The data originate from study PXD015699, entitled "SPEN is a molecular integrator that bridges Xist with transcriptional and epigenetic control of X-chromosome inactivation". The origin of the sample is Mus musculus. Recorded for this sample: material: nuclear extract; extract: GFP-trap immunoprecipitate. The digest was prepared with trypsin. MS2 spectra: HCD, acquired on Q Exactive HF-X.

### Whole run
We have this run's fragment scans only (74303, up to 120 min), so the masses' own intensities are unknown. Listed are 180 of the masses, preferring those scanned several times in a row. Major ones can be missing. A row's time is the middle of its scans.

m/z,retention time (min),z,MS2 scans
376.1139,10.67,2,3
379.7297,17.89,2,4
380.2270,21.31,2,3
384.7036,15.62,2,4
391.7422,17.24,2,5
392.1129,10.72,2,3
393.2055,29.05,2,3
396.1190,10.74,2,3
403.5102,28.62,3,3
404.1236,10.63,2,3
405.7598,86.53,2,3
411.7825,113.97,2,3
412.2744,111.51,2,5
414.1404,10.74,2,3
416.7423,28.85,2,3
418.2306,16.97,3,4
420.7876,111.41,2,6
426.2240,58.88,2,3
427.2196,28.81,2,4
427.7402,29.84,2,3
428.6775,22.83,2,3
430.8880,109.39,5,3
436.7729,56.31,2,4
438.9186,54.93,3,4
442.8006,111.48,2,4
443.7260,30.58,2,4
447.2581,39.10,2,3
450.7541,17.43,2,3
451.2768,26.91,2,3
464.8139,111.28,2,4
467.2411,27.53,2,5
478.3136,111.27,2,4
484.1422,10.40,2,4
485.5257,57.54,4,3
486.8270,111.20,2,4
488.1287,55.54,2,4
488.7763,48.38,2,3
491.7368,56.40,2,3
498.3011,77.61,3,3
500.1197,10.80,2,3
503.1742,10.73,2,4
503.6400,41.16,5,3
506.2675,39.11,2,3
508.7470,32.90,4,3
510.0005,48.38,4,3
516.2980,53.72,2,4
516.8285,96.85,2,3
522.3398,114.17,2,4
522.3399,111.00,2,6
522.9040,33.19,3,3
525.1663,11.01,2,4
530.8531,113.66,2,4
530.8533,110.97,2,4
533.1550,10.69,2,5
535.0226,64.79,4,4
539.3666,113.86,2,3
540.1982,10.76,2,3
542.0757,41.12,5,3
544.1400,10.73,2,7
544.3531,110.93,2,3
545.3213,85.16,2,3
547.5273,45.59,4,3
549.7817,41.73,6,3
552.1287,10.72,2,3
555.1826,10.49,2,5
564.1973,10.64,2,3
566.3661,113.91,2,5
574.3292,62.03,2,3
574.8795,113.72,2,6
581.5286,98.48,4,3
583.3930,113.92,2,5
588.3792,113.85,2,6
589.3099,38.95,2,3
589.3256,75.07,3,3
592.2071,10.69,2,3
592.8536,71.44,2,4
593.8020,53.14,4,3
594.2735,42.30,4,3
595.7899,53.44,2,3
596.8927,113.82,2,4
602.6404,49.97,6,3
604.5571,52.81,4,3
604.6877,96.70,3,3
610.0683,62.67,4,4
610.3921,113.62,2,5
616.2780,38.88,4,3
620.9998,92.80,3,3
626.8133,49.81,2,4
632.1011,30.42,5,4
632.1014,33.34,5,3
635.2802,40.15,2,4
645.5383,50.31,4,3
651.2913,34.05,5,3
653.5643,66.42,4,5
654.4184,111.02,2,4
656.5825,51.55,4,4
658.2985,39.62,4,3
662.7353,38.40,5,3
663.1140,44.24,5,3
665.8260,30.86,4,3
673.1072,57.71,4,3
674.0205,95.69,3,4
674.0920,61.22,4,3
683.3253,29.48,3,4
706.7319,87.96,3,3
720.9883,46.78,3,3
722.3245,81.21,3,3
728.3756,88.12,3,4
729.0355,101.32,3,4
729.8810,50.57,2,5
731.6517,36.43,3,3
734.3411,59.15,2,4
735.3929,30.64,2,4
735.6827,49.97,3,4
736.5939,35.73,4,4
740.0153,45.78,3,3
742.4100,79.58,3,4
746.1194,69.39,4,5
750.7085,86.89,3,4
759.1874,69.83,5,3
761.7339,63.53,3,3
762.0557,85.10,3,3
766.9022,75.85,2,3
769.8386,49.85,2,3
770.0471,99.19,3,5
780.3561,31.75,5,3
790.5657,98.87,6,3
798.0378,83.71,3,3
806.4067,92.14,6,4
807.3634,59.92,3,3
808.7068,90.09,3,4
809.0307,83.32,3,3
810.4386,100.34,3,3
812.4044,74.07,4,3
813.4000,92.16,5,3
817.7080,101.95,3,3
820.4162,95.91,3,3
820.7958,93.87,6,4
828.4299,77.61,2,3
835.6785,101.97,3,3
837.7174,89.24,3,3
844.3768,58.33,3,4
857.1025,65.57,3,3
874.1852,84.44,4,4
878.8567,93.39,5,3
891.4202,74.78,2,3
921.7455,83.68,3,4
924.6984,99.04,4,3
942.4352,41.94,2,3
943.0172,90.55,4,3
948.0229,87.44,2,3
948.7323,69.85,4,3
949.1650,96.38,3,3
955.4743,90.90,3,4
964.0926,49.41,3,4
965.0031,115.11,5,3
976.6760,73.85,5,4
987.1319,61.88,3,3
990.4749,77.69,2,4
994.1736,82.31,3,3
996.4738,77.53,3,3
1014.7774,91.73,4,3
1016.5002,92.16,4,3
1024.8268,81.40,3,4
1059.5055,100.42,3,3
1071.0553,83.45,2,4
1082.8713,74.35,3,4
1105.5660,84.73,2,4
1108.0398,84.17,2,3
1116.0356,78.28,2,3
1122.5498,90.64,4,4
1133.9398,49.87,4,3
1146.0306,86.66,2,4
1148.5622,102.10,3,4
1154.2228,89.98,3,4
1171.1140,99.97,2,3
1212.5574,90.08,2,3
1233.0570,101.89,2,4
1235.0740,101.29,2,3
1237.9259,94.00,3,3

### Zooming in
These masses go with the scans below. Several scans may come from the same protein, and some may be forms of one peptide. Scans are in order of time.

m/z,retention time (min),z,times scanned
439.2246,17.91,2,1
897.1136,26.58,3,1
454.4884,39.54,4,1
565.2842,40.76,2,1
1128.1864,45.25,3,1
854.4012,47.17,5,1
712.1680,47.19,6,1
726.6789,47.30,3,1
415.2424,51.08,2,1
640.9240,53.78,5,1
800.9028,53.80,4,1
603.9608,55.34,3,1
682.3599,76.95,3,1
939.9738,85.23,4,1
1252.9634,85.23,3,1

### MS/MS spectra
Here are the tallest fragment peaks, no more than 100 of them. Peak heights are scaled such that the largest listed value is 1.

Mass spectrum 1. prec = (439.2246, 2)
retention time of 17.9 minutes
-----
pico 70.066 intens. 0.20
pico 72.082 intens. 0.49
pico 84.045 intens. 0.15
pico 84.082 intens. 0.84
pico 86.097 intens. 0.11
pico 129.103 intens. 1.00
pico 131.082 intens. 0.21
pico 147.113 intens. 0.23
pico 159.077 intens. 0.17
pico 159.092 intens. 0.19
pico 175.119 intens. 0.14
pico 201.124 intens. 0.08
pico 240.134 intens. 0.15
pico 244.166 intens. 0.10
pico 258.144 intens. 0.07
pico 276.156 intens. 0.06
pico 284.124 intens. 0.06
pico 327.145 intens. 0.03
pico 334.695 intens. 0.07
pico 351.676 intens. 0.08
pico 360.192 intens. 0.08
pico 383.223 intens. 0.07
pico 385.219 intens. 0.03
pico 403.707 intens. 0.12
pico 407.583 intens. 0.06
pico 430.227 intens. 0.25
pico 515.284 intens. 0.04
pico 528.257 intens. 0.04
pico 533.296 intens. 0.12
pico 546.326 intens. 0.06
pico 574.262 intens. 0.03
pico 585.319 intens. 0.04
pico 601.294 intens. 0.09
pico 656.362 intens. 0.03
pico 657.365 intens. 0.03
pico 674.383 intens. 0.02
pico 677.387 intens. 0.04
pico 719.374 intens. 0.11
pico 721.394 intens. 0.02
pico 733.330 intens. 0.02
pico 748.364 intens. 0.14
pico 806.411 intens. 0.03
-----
Peak labels:
y1	147.113
y2	276.156
y4	533.296
y5	719.374
y5²⁺	360.192
y6	806.411
y6²⁺	403.707
b2	159.077
y1-H2O	129.103
y2-H2O	258.144
y4-H2O	515.284
y5-NH3²⁺	351.676
b3-H2O	327.145
a2	131.082
precursor-H2O²⁺	430.227
imm E-H2O	84.045
imm K-NH3	84.082
imm W	159.092
Rank 1: ASWEKEK
Confidence in the match: 99%
From: Calcium-binding and coiled-coil domain-containing protein 2 (Calcoco2, A2A6M5)

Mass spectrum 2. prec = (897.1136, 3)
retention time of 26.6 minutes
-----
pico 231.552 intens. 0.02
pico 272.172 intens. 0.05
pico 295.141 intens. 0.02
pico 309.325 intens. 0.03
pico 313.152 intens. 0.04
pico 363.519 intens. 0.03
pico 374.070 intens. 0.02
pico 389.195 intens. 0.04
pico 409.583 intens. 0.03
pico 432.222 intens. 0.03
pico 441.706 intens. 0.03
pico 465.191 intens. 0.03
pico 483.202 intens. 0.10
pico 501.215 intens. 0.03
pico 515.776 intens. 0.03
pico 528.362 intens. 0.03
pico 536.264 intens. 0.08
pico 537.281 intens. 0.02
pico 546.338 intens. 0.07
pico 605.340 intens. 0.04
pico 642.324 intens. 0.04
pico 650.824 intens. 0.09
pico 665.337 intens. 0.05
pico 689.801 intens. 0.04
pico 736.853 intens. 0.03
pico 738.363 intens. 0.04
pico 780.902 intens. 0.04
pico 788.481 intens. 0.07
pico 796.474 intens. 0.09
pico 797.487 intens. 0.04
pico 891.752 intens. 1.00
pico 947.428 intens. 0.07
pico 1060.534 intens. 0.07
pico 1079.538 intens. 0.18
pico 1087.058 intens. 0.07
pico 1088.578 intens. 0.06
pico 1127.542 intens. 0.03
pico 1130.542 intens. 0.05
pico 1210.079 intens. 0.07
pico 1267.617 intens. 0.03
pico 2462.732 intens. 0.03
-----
Peak labels: -
Rank 1: no confident match

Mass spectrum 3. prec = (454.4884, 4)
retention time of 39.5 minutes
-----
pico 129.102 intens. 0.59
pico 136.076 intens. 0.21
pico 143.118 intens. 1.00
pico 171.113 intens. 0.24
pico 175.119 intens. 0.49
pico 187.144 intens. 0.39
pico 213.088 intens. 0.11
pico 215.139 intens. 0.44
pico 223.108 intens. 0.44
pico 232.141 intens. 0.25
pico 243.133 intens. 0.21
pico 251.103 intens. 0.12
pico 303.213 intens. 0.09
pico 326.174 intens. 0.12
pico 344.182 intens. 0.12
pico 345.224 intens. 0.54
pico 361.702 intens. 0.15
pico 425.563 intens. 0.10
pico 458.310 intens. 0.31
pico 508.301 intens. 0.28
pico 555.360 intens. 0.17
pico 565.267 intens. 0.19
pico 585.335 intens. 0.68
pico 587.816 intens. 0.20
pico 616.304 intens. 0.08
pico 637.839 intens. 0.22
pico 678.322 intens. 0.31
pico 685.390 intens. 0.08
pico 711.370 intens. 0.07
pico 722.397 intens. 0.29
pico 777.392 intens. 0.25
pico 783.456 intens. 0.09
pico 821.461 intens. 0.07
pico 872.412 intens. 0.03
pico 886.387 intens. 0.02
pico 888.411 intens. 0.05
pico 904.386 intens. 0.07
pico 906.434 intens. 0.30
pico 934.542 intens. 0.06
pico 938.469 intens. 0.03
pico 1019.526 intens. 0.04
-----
Peak labels:
y1	175.119
y2	232.141
y3	345.224
y4	458.310
y7	783.456
b8	904.386
b10²⁺	565.267
b8-H2O	886.387
Rank 1: KEISDDSEKPPMILGR
Confidence in the match: 90%
From: Zinc finger protein 105 (Zfp105, G3X9I0)
Probably mixed in: AVQELVHPVVDR (3+), giving b2 171.113, y5 585.335, y6 722.397, y7 821.461, y8 934.542

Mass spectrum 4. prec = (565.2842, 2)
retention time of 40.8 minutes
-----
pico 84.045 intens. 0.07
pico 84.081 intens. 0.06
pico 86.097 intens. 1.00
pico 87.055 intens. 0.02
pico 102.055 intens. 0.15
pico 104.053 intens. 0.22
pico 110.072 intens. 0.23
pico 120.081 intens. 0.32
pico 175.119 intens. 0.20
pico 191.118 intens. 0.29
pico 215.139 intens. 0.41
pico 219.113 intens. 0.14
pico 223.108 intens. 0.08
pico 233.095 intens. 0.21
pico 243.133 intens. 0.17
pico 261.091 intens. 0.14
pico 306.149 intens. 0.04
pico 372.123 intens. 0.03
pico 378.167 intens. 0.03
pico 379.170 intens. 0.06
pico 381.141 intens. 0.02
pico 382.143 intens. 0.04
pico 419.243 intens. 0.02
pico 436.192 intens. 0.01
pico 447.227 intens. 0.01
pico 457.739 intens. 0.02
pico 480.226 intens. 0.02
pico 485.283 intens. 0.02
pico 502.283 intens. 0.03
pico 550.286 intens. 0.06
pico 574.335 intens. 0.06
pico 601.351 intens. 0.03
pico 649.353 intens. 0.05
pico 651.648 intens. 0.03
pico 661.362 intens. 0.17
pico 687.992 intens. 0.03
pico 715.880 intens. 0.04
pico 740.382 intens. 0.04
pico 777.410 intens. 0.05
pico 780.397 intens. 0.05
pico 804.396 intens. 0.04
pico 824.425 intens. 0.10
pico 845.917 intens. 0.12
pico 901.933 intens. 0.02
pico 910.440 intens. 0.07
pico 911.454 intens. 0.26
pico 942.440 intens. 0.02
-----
Peak labels:
y1	175.119
y5	574.335
y6	661.362
y7	824.425
y8	911.454
b2	219.113
y8-H2O²⁺	447.227
a2	191.118
imm Q-NH3	84.045
imm L/I	86.097
imm F	120.081
Rank 1: AFSYSSQLAR
Confidence in the match: 99%
From: Zinc finger protein 105 (Zfp105, G3X9I0)
Probably mixed in: LEM[Oxidation]EMEAARHEHQVMLMR (4+), giving b2 243.133, y3 419.243, y4 550.286, y5 649.353, y6 777.410

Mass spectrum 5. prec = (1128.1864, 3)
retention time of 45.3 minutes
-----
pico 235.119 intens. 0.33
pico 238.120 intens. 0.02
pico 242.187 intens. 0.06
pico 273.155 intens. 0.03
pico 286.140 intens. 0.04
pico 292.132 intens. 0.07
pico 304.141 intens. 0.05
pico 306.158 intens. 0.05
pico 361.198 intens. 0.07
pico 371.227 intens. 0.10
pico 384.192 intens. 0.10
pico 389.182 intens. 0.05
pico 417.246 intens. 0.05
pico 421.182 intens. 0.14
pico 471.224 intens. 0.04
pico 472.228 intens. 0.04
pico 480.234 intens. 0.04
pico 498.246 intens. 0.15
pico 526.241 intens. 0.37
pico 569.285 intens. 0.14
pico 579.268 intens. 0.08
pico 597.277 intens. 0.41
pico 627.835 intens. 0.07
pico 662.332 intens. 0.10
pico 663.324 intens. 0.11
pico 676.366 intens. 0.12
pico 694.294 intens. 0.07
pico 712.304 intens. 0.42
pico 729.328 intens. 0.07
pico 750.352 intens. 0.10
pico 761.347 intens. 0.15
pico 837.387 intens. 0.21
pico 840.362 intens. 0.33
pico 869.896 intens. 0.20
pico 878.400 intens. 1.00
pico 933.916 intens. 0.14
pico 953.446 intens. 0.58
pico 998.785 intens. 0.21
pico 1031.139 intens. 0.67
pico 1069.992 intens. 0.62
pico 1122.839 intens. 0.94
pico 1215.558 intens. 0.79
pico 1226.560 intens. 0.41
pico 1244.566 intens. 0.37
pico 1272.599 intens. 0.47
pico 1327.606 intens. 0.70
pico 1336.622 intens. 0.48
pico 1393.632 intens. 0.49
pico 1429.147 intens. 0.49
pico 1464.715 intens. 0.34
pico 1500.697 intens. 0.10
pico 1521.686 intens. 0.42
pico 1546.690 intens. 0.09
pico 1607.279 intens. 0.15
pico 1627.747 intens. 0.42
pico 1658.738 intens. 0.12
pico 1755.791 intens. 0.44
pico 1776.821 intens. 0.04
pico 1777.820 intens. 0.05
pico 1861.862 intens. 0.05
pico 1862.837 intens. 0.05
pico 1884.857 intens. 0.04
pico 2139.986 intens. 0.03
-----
Peak labels:
y2	361.198
y5	663.324
y6	750.352
y7	837.387
y10	1226.560
y11	1327.606
y13	1521.686
y13²⁺	761.347
y14	1658.738
y15	1755.791
y15²⁺	878.400
y19²⁺	1069.992
y22²⁺	1215.558
y25²⁺	1393.632
y26²⁺	1429.147
y28³⁺	1031.139
b3	292.132
b4	389.182
b5	526.241
b6	597.277
b7	712.304
b8	840.362
b9	953.446
b11²⁺	579.268
b12	1244.566
b16	1627.747
b18	1861.862
y3-NH3	472.228
y15-NH3²⁺	869.896
y16-NH3²⁺	933.916
b7-H2O	694.294
a5	498.246
a6	569.285
internal PH	235.119
internal PHA	306.158
internal PHAD	421.182
Rank 1: FGSPHADQLGFSPSAQPHGHTFNQSSSSQWR
Confidence in the match: 99%
From: RNA-binding protein 7 (Rbm7, Q9CQT2)

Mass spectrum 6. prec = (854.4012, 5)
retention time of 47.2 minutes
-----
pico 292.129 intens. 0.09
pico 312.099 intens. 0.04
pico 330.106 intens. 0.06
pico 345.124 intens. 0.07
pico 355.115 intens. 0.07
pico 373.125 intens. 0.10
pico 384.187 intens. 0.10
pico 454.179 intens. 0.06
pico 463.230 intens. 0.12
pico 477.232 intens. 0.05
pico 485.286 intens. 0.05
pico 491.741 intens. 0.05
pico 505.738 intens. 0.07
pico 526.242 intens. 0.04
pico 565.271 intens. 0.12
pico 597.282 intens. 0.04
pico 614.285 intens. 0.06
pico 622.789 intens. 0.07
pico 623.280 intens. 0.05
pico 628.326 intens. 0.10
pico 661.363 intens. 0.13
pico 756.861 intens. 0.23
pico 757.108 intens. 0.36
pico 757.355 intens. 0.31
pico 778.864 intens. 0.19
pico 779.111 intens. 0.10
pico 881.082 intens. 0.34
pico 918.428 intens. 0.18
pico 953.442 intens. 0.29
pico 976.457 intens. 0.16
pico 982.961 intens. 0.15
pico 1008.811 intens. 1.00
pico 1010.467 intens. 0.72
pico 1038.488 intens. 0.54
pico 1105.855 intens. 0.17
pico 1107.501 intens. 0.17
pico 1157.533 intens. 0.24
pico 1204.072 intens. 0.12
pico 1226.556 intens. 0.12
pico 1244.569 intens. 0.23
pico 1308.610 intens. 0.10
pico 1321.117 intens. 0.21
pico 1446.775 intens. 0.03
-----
Against scan 5, the neutral mass is about 885.43 Da heavier. Shared peaks include that scan's b3, b5, b6, b9 and b12. Shifted by that mass, divided by the ion's charge: scan 5's y13²⁺ to 1204.072 (y21²⁺ here), y15²⁺ to 1321.117 (y23²⁺ here).
Peak labels:
y6	661.363
y17²⁺	982.961
y21²⁺	1204.072
y23²⁺	1321.117
y23³⁺	881.082
y26³⁺	976.457
y27³⁺	1008.811
y30³⁺	1105.855
b3	292.129
b5	526.242
b6	597.282
b9	953.442
b9²⁺	477.232
b10	1010.467
b10²⁺	505.738
b11	1157.533
b12	1244.569
b12²⁺	622.789
b12-H2O	1226.556
internal PSAQ	384.187
Rank 1: FGSPHADQLGFSPSAQPHGHTFNQSSSSQWRQDALSSQR
Confidence in the match: 90%
From: RNA-binding protein 7 (Rbm7, Q9CQT2)

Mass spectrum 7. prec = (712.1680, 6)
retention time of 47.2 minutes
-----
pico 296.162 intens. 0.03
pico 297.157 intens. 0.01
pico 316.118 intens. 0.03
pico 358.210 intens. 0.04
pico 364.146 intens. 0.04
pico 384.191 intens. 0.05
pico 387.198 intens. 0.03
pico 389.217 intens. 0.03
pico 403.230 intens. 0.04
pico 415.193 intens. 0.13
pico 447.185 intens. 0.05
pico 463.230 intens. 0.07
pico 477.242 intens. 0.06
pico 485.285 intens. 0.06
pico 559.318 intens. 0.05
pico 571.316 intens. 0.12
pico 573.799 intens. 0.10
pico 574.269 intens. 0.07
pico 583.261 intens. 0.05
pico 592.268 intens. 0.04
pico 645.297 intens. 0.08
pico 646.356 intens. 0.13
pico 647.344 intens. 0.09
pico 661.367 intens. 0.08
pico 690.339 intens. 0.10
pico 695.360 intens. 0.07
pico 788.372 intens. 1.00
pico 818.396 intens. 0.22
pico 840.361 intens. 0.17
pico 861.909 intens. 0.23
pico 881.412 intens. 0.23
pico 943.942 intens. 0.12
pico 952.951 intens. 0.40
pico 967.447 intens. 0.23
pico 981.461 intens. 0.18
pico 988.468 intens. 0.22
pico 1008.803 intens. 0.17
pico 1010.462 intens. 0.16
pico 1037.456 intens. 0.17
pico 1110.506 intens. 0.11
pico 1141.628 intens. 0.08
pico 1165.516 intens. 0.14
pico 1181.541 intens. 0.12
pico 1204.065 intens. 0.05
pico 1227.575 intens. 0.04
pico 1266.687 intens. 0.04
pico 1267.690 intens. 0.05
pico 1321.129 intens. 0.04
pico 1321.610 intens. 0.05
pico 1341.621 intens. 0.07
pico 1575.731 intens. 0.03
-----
Same neutral mass as scan 6, in a different charge state and at about the same time. Recurring here: scan 6's b10, y6, y21²⁺, y23²⁺ and y27³⁺.
Peak labels:
y4	477.242
y6	661.367
y14²⁺	818.396
y15²⁺	861.909
y21²⁺	1204.065
y23²⁺	1321.129
y27³⁺	1008.803
b8	840.361
b10	1010.462
b13	1341.621
internal AQP	297.157
internal PSAQ	384.191
Rank 1: FGSPHADQLGFSPSAQPHGHTFNQSSSSQWRQDALSSQR
Confidence in the match: 90%
From: RNA-binding protein 7 (Rbm7, Q9CQT2)
Probably mixed in: ELAEDGYSGVEVR (2+), giving y3 403.230, y5 559.318, y6 646.356, y9 981.461, y10 1110.506, y11 1181.541

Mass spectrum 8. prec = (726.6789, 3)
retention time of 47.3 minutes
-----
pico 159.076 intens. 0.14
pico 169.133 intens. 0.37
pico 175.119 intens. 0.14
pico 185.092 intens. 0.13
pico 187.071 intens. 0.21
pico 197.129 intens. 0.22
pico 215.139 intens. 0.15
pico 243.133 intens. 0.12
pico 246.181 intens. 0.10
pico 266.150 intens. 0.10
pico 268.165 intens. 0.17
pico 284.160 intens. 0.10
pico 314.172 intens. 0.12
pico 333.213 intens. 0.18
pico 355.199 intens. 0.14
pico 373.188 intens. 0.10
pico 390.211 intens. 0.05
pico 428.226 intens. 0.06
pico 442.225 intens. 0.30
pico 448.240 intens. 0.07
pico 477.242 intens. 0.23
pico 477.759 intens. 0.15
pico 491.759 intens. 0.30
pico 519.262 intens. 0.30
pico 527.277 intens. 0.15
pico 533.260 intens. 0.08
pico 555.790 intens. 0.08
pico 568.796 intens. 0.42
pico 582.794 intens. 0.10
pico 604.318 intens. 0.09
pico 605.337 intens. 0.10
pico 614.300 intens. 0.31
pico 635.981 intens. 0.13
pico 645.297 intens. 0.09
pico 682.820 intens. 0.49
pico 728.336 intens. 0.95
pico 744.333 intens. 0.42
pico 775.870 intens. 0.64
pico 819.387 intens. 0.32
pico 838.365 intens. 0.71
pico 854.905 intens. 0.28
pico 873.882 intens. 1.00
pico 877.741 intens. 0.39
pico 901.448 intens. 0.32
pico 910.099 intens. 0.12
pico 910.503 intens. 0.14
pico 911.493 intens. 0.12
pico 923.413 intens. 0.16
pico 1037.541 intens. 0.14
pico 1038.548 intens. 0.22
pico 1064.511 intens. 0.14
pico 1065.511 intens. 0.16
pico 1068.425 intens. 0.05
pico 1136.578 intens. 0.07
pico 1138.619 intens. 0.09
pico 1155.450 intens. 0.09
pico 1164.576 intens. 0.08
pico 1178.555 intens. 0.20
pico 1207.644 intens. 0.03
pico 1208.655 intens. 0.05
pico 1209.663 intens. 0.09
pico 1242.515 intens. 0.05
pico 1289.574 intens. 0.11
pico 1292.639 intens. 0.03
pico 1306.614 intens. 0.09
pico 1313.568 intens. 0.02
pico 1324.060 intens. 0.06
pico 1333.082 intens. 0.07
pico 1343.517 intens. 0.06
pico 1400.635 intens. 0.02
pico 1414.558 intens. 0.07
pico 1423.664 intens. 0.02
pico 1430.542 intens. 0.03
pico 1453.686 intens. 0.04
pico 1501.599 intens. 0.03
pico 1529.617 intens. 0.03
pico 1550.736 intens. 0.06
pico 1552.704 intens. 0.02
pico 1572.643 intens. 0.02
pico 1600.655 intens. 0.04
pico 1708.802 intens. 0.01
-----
Peak labels:
y1	175.119
y3	390.211
y4	477.242
y5	614.300
y8	901.448
y9	1064.511
y10	1178.555
y11	1306.614
y12	1453.686
y13	1550.736
y13²⁺	775.870
y14²⁺	819.387
y15	1708.802
y15²⁺	854.905
b2	187.071
y8-H2O²⁺	442.225
y11-NH3²⁺	645.297
a2	159.076
internal SPV-H2O	266.150
internal PVA	268.165
internal SPV	284.160
internal SPVA	355.199
internal PFQ	373.188
y9 isotope	1065.511
Rank 1: GESPVASPFQNYSSIHSQSR
Confidence in the match: 99%
From: Anaphase-promoting complex subunit 1 (Anapc1, P53995)

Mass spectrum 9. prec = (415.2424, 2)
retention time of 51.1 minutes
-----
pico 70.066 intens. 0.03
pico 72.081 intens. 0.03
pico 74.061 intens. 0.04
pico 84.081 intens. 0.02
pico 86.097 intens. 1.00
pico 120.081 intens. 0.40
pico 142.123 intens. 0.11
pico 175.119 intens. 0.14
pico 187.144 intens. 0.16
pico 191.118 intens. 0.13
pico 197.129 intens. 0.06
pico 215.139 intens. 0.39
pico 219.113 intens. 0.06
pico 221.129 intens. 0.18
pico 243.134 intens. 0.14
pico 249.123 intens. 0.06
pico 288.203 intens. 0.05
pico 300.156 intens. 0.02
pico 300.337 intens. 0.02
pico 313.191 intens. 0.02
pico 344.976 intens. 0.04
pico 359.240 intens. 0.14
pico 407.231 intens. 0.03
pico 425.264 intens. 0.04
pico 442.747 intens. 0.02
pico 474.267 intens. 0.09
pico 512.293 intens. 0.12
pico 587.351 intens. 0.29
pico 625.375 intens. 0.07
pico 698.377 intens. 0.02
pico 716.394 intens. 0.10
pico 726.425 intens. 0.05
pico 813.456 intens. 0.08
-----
Peak labels:
y1	175.119
y2	288.203
y3	359.240
y4	474.267
y5	587.351
y6	716.394
b2	243.134
y6-H2O	698.377
a2	215.139
internal LDA	300.156
imm L/I	86.097
Rank 1: LELDALR
Confidence in the match: 99%
From: Transcription factor MafG (Mafg, O54790) (or a close relative)
Probably mixed in: LTFASTLSHLR (3+), giving y3 425.264, y4 512.293, y5 625.375, y6 726.425, y7 813.456

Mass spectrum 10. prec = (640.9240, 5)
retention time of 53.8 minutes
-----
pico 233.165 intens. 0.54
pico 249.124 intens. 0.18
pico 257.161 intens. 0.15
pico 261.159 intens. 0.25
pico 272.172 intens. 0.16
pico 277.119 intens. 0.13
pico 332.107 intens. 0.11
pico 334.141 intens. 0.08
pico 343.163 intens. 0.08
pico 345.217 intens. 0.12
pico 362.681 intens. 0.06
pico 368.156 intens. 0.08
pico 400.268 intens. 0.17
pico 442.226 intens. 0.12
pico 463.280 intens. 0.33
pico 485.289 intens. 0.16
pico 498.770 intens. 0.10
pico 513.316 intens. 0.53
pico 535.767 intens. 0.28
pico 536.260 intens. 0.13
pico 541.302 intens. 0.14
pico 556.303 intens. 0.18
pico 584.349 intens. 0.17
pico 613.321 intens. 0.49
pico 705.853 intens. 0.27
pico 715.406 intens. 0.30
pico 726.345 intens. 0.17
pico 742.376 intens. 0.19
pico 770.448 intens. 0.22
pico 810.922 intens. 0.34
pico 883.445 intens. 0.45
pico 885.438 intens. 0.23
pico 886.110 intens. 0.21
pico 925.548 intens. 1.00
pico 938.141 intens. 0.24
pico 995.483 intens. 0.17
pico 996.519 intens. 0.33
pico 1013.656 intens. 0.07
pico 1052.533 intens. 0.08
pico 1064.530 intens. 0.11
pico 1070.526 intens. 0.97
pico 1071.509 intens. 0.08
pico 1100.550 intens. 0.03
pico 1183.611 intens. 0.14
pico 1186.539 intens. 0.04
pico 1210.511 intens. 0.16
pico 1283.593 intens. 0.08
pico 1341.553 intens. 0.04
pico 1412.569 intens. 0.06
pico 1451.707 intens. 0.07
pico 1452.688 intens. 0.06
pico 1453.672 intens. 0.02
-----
Peak labels:
y4	556.303
y5	613.321
y8	885.438
y9	1071.509
y9²⁺	536.260
y10	1186.539
y11	1283.593
y13²⁺	726.345
y18²⁺	995.483
b2	261.159
y6-NH3²⁺	362.681
a2	233.165
internal FEG	334.141
Rank 1: IFEGVLESHAKPESPKPAPDWGSQGPFHR
Confidence in the match: 90%
From: HCLS1-associated protein X-1 (Hax1, O35387)

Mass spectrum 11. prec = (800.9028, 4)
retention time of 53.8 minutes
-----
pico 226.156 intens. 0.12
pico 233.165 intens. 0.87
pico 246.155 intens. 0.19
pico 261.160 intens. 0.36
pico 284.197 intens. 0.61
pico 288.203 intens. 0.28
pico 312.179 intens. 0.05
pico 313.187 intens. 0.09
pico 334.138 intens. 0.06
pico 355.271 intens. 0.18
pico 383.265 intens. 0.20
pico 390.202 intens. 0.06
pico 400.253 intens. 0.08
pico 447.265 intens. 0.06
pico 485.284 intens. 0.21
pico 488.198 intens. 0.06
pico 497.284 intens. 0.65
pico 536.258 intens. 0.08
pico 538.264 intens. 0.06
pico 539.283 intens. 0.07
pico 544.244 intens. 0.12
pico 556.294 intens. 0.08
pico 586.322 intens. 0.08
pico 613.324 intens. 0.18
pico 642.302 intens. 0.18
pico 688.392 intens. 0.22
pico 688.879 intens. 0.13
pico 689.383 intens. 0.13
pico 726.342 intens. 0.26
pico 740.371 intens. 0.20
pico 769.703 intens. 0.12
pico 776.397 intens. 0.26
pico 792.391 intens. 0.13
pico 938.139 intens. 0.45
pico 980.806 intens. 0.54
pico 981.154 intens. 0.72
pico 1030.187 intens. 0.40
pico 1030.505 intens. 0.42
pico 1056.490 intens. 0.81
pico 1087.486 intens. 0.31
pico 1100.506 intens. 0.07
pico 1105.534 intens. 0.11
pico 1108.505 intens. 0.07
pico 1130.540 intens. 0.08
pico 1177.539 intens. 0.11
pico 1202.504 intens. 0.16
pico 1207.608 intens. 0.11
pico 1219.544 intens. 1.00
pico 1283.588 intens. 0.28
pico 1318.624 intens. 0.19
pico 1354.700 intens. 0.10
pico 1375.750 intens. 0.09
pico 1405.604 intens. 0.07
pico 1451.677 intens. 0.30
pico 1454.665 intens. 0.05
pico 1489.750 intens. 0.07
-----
The same neutral mass as scan 10, in a different charge state and at about the same time. Recurring here: scan 10's b2, y4, y5, y9²⁺, y11 and y13²⁺.
Peak labels:
y2	312.179
y4	556.294
y5	613.324
y9²⁺	536.258
y11	1283.588
y11²⁺	642.302
y13	1451.677
y13²⁺	726.342
y27³⁺	980.806
b2	261.160
b3	390.202
y4-NH3	539.283
a2	233.165
internal SPK	313.187
internal FEG	334.138
Rank 1: IFEGVLESHAKPESPKPAPDWGSQGPFHR
Confidence in the match: 90%
From: HCLS1-associated protein X-1 (Hax1, O35387)

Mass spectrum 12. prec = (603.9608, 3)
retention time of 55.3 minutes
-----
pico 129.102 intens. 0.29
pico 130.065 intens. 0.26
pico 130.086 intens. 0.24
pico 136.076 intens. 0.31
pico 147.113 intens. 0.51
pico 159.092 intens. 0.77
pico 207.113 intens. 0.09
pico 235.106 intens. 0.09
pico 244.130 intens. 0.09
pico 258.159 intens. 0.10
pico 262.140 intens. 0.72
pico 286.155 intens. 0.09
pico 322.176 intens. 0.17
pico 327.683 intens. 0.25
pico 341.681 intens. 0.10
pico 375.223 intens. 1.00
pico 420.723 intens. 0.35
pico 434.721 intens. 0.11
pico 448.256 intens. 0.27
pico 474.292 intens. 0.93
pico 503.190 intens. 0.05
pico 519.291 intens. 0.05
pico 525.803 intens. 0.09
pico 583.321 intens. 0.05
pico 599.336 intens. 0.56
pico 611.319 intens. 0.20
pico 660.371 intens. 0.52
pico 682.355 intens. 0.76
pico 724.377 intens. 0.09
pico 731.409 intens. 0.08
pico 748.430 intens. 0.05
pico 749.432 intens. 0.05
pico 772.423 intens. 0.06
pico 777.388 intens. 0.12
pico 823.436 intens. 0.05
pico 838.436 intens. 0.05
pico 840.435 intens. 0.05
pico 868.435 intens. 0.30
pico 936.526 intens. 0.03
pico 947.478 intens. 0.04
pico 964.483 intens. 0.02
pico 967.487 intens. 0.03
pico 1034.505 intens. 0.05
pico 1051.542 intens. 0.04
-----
Peak labels: -
Rank 1: unknown

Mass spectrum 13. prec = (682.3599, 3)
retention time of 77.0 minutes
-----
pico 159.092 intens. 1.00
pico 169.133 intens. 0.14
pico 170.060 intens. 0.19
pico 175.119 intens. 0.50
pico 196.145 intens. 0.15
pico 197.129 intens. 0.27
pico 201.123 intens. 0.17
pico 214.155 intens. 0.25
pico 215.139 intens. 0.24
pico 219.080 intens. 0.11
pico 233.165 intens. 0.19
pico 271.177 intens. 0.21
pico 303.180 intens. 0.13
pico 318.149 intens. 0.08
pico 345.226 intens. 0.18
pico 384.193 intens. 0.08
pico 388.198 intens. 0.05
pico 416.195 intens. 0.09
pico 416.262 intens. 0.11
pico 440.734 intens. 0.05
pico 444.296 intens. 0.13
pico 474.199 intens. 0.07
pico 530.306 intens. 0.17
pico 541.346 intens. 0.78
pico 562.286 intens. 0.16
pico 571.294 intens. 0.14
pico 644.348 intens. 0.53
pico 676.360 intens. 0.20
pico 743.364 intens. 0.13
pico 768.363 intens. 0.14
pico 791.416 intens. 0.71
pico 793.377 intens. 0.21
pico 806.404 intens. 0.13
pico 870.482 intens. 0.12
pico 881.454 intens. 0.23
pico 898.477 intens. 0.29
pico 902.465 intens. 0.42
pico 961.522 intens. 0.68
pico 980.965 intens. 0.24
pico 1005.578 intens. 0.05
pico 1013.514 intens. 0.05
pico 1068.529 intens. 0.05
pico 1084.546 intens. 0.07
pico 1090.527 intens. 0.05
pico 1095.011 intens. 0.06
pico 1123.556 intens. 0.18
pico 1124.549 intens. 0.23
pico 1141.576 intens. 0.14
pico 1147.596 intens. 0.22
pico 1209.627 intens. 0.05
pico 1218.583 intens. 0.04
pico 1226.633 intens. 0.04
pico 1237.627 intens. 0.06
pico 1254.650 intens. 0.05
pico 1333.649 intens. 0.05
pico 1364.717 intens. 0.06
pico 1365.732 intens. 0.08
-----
Peak labels:
y1	175.119
y2	303.180
y3	416.262
y4	530.306
y5	644.348
y6	791.416
y8	961.522
y9	1147.596
y15²⁺	902.465
b8	898.477
b9	1084.546
b10	1141.576
b10²⁺	571.294
b11	1254.650
b7-NH3	768.363
b7-H2O²⁺	384.193
b8-NH3	881.454
b8-H2O²⁺	440.734
b10-H2O	1123.556
b10-NH3	1124.549
b10-H2O²⁺	562.286
b11-NH3	1237.627
b14-H2O²⁺	806.404
a2	214.155
a3	271.177
a8	870.482
precursor-H2O³⁺	676.360
internal TL-H2O	197.129
internal TL	215.139
imm W	159.092
Rank 1: QIGNRDTLWGLFNNLQR
Confidence in the match: 99%
From: Mitochondrial antiviral-signaling protein (Mavs, Q8VCF0)
Probably mixed in: WMLRQETSLTSHDLFDIDPVVAR (4+), giving y3 345.226, y4 444.296, y5 541.346, b11 1333.649

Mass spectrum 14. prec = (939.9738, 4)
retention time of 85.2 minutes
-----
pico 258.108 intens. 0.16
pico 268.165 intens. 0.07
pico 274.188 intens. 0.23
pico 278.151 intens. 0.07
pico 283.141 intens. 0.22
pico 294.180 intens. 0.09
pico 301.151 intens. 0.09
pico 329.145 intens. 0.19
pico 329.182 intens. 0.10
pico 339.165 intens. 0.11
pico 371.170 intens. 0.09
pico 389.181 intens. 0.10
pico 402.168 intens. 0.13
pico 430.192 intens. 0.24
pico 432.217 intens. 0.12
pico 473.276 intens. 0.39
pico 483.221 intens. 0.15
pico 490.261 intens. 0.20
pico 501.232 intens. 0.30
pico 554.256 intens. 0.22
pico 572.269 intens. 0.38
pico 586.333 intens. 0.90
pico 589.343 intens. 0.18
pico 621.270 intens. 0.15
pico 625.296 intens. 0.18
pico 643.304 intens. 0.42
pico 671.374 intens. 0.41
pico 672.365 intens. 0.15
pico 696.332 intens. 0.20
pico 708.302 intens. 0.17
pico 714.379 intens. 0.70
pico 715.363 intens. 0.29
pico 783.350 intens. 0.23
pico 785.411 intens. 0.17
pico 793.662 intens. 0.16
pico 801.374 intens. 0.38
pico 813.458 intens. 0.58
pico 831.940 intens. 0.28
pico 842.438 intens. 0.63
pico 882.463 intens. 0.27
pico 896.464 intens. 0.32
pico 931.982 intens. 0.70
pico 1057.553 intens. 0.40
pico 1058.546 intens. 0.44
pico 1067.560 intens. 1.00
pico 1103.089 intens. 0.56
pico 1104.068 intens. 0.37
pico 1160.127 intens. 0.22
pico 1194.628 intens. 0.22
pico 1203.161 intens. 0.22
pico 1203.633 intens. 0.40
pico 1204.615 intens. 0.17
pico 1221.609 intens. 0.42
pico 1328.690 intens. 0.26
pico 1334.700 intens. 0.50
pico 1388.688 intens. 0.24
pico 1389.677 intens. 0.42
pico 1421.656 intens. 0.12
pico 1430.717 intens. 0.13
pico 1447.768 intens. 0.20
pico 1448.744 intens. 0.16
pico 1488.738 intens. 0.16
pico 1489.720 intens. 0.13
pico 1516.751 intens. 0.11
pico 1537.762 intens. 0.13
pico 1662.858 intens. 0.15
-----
Peak labels:
y5	473.276
y7	671.374
y8	785.411
y9	842.438
y10²⁺	490.261
y12	1221.609
y13	1334.700
y14	1447.768
y16	1662.858
y16²⁺	831.940
y17²⁺	896.464
y18²⁺	931.982
y21²⁺	1067.560
y22²⁺	1103.089
y24²⁺	1203.161
b3	301.151
b4	430.192
b5	501.232
b6	572.269
b7	643.304
b9	801.374
y12-H2O	1203.633
y12-NH3	1204.615
y21-H2O²⁺	1058.546
y24-NH3²⁺	1194.628
b3-H2O	283.141
b5-H2O	483.221
b6-H2O	554.256
b7-H2O	625.296
b8-H2O	696.332
b9-H2O	783.350
b15-H2O	1421.656
internal QE	258.108
internal QEA	329.145
internal SQI	329.182
internal SPFG	389.181
Rank 1: ATQEAAAASPFGSYSLAGTLAESQILELHGNPTPTGAK
Confidence in the match: 99%
From: Zinc finger protein 105 (Zfp105, G3X9I0)

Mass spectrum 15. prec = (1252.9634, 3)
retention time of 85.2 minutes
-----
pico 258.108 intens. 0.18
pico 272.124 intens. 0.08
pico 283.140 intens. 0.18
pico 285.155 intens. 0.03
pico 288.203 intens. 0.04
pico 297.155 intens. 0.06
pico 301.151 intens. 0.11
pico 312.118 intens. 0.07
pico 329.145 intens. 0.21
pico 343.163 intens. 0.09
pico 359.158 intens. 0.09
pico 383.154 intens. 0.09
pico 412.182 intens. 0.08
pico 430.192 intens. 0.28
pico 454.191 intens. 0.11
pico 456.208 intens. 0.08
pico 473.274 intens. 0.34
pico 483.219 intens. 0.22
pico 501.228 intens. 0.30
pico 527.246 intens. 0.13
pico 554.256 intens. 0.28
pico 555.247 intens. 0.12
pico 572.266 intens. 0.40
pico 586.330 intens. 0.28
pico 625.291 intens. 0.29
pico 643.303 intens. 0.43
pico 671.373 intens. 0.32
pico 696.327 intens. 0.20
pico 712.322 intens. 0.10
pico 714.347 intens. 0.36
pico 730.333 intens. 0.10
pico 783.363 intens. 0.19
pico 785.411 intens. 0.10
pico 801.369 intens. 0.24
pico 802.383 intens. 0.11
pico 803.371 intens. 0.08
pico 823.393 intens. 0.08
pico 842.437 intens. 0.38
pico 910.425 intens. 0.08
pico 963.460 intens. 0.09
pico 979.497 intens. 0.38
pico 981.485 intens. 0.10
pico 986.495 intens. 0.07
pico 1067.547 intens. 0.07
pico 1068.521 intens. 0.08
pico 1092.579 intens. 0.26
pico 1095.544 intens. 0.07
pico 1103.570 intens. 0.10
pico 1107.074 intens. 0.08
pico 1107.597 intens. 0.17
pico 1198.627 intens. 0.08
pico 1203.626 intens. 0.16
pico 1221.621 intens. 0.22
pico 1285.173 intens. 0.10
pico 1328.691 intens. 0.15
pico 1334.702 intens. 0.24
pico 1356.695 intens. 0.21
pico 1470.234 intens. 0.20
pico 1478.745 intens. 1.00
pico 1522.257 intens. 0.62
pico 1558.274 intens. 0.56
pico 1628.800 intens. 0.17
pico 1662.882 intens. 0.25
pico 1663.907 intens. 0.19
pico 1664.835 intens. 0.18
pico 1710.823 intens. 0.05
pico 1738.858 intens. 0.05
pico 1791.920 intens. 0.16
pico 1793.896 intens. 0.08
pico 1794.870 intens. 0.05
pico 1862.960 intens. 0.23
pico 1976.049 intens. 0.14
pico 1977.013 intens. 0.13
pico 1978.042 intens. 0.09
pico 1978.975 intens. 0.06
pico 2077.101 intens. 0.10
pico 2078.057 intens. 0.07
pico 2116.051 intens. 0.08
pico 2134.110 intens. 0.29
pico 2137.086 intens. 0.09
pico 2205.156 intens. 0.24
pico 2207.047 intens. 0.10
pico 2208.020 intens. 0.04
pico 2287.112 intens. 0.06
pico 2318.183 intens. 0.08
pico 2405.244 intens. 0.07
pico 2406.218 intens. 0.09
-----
Same neutral mass as scan 14, in a different charge state and at about the same time. Recurring here: that scan's y5, y7, y8, y9, y12, y13, y16 and y21²⁺.
Peak labels:
y5	473.274
y7	671.373
y8	785.411
y9	842.437
y10	979.497
y11	1092.579
y12	1221.621
y13	1334.702
y16	1662.882
y17	1791.920
y18	1862.960
y19	1976.049
y20	2077.101
y21	2134.110
y21²⁺	1067.547
y22	2205.156
y24	2405.244
y27²⁺	1356.695
y29²⁺	1478.745
y30²⁺	1522.257
b3	301.151
b4	430.192
b5	501.228
b6	572.266
b7	643.303
b8	714.347
b9	801.369
y12-H2O	1203.626
y29-NH3²⁺	1470.234
b3-H2O	283.140
b4-H2O	412.182
b5-H2O	483.219
b6-H2O	554.256
b6-NH3	555.247
b7-H2O	625.291
b8-H2O	696.327
b9-H2O	783.363
internal QE	258.108
internal EAA	272.124
internal AAAA	285.155
internal QEA	329.145
internal EAAA	343.163
internal TQE	359.158
Rank 1: ATQEAAAASPFGSYSLAGTLAESQILELHGNPTPTGAK
Confidence in the match: 99%
From: Zinc finger protein 105 (Zfp105, G3X9I0)

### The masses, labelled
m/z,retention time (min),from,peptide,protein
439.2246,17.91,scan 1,ASWEKEK,Calcoco2
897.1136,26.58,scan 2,unassigned,-
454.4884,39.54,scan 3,KEISDDSEKPPMILGR,Zfp105
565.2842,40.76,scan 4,AFSYSSQLAR,Zfp105
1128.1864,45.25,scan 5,FGSPHADQLGFSPSAQPHGHTFNQSSSSQWR,Rbm7
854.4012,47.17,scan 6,FGSPHADQLGFSPSAQPHGHTFNQSSSSQWRQDALSSQR,Rbm7
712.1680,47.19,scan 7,FGSPHADQLGFSPSAQPHGHTFNQSSSSQWRQDALSSQR,Rbm7
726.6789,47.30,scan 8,GESPVASPFQNYSSIHSQSR,Anapc1
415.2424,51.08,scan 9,LELDALR,Mafg (or a close relative)
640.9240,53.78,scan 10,IFEGVLESHAKPESPKPAPDWGSQGPFHR,Hax1
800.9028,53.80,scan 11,IFEGVLESHAKPESPKPAPDWGSQGPFHR,Hax1
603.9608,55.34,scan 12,unassigned,-
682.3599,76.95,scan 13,QIGNRDTLWGLFNNLQR,Mavs
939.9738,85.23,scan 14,ATQEAAAASPFGSYSLAGTLAESQILELHGNPTPTGAK,Zfp105
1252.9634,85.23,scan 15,ATQEAAAASPFGSYSLAGTLAESQILELHGNPTPTGAK,Zfp105

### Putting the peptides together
- Scans 3, 4, 14 and 15: 3 peptides of Zinc finger protein 105 (Zfp105, G3X9I0). These scans cover residues 77-114, 125-140 and 311-320 of its 524 residues.
- Scans 5, 6 and 7: 2 peptides of RNA-binding protein 7 (Rbm7, Q9CQT2). These scans cover residues 160-198 of its 265 residues.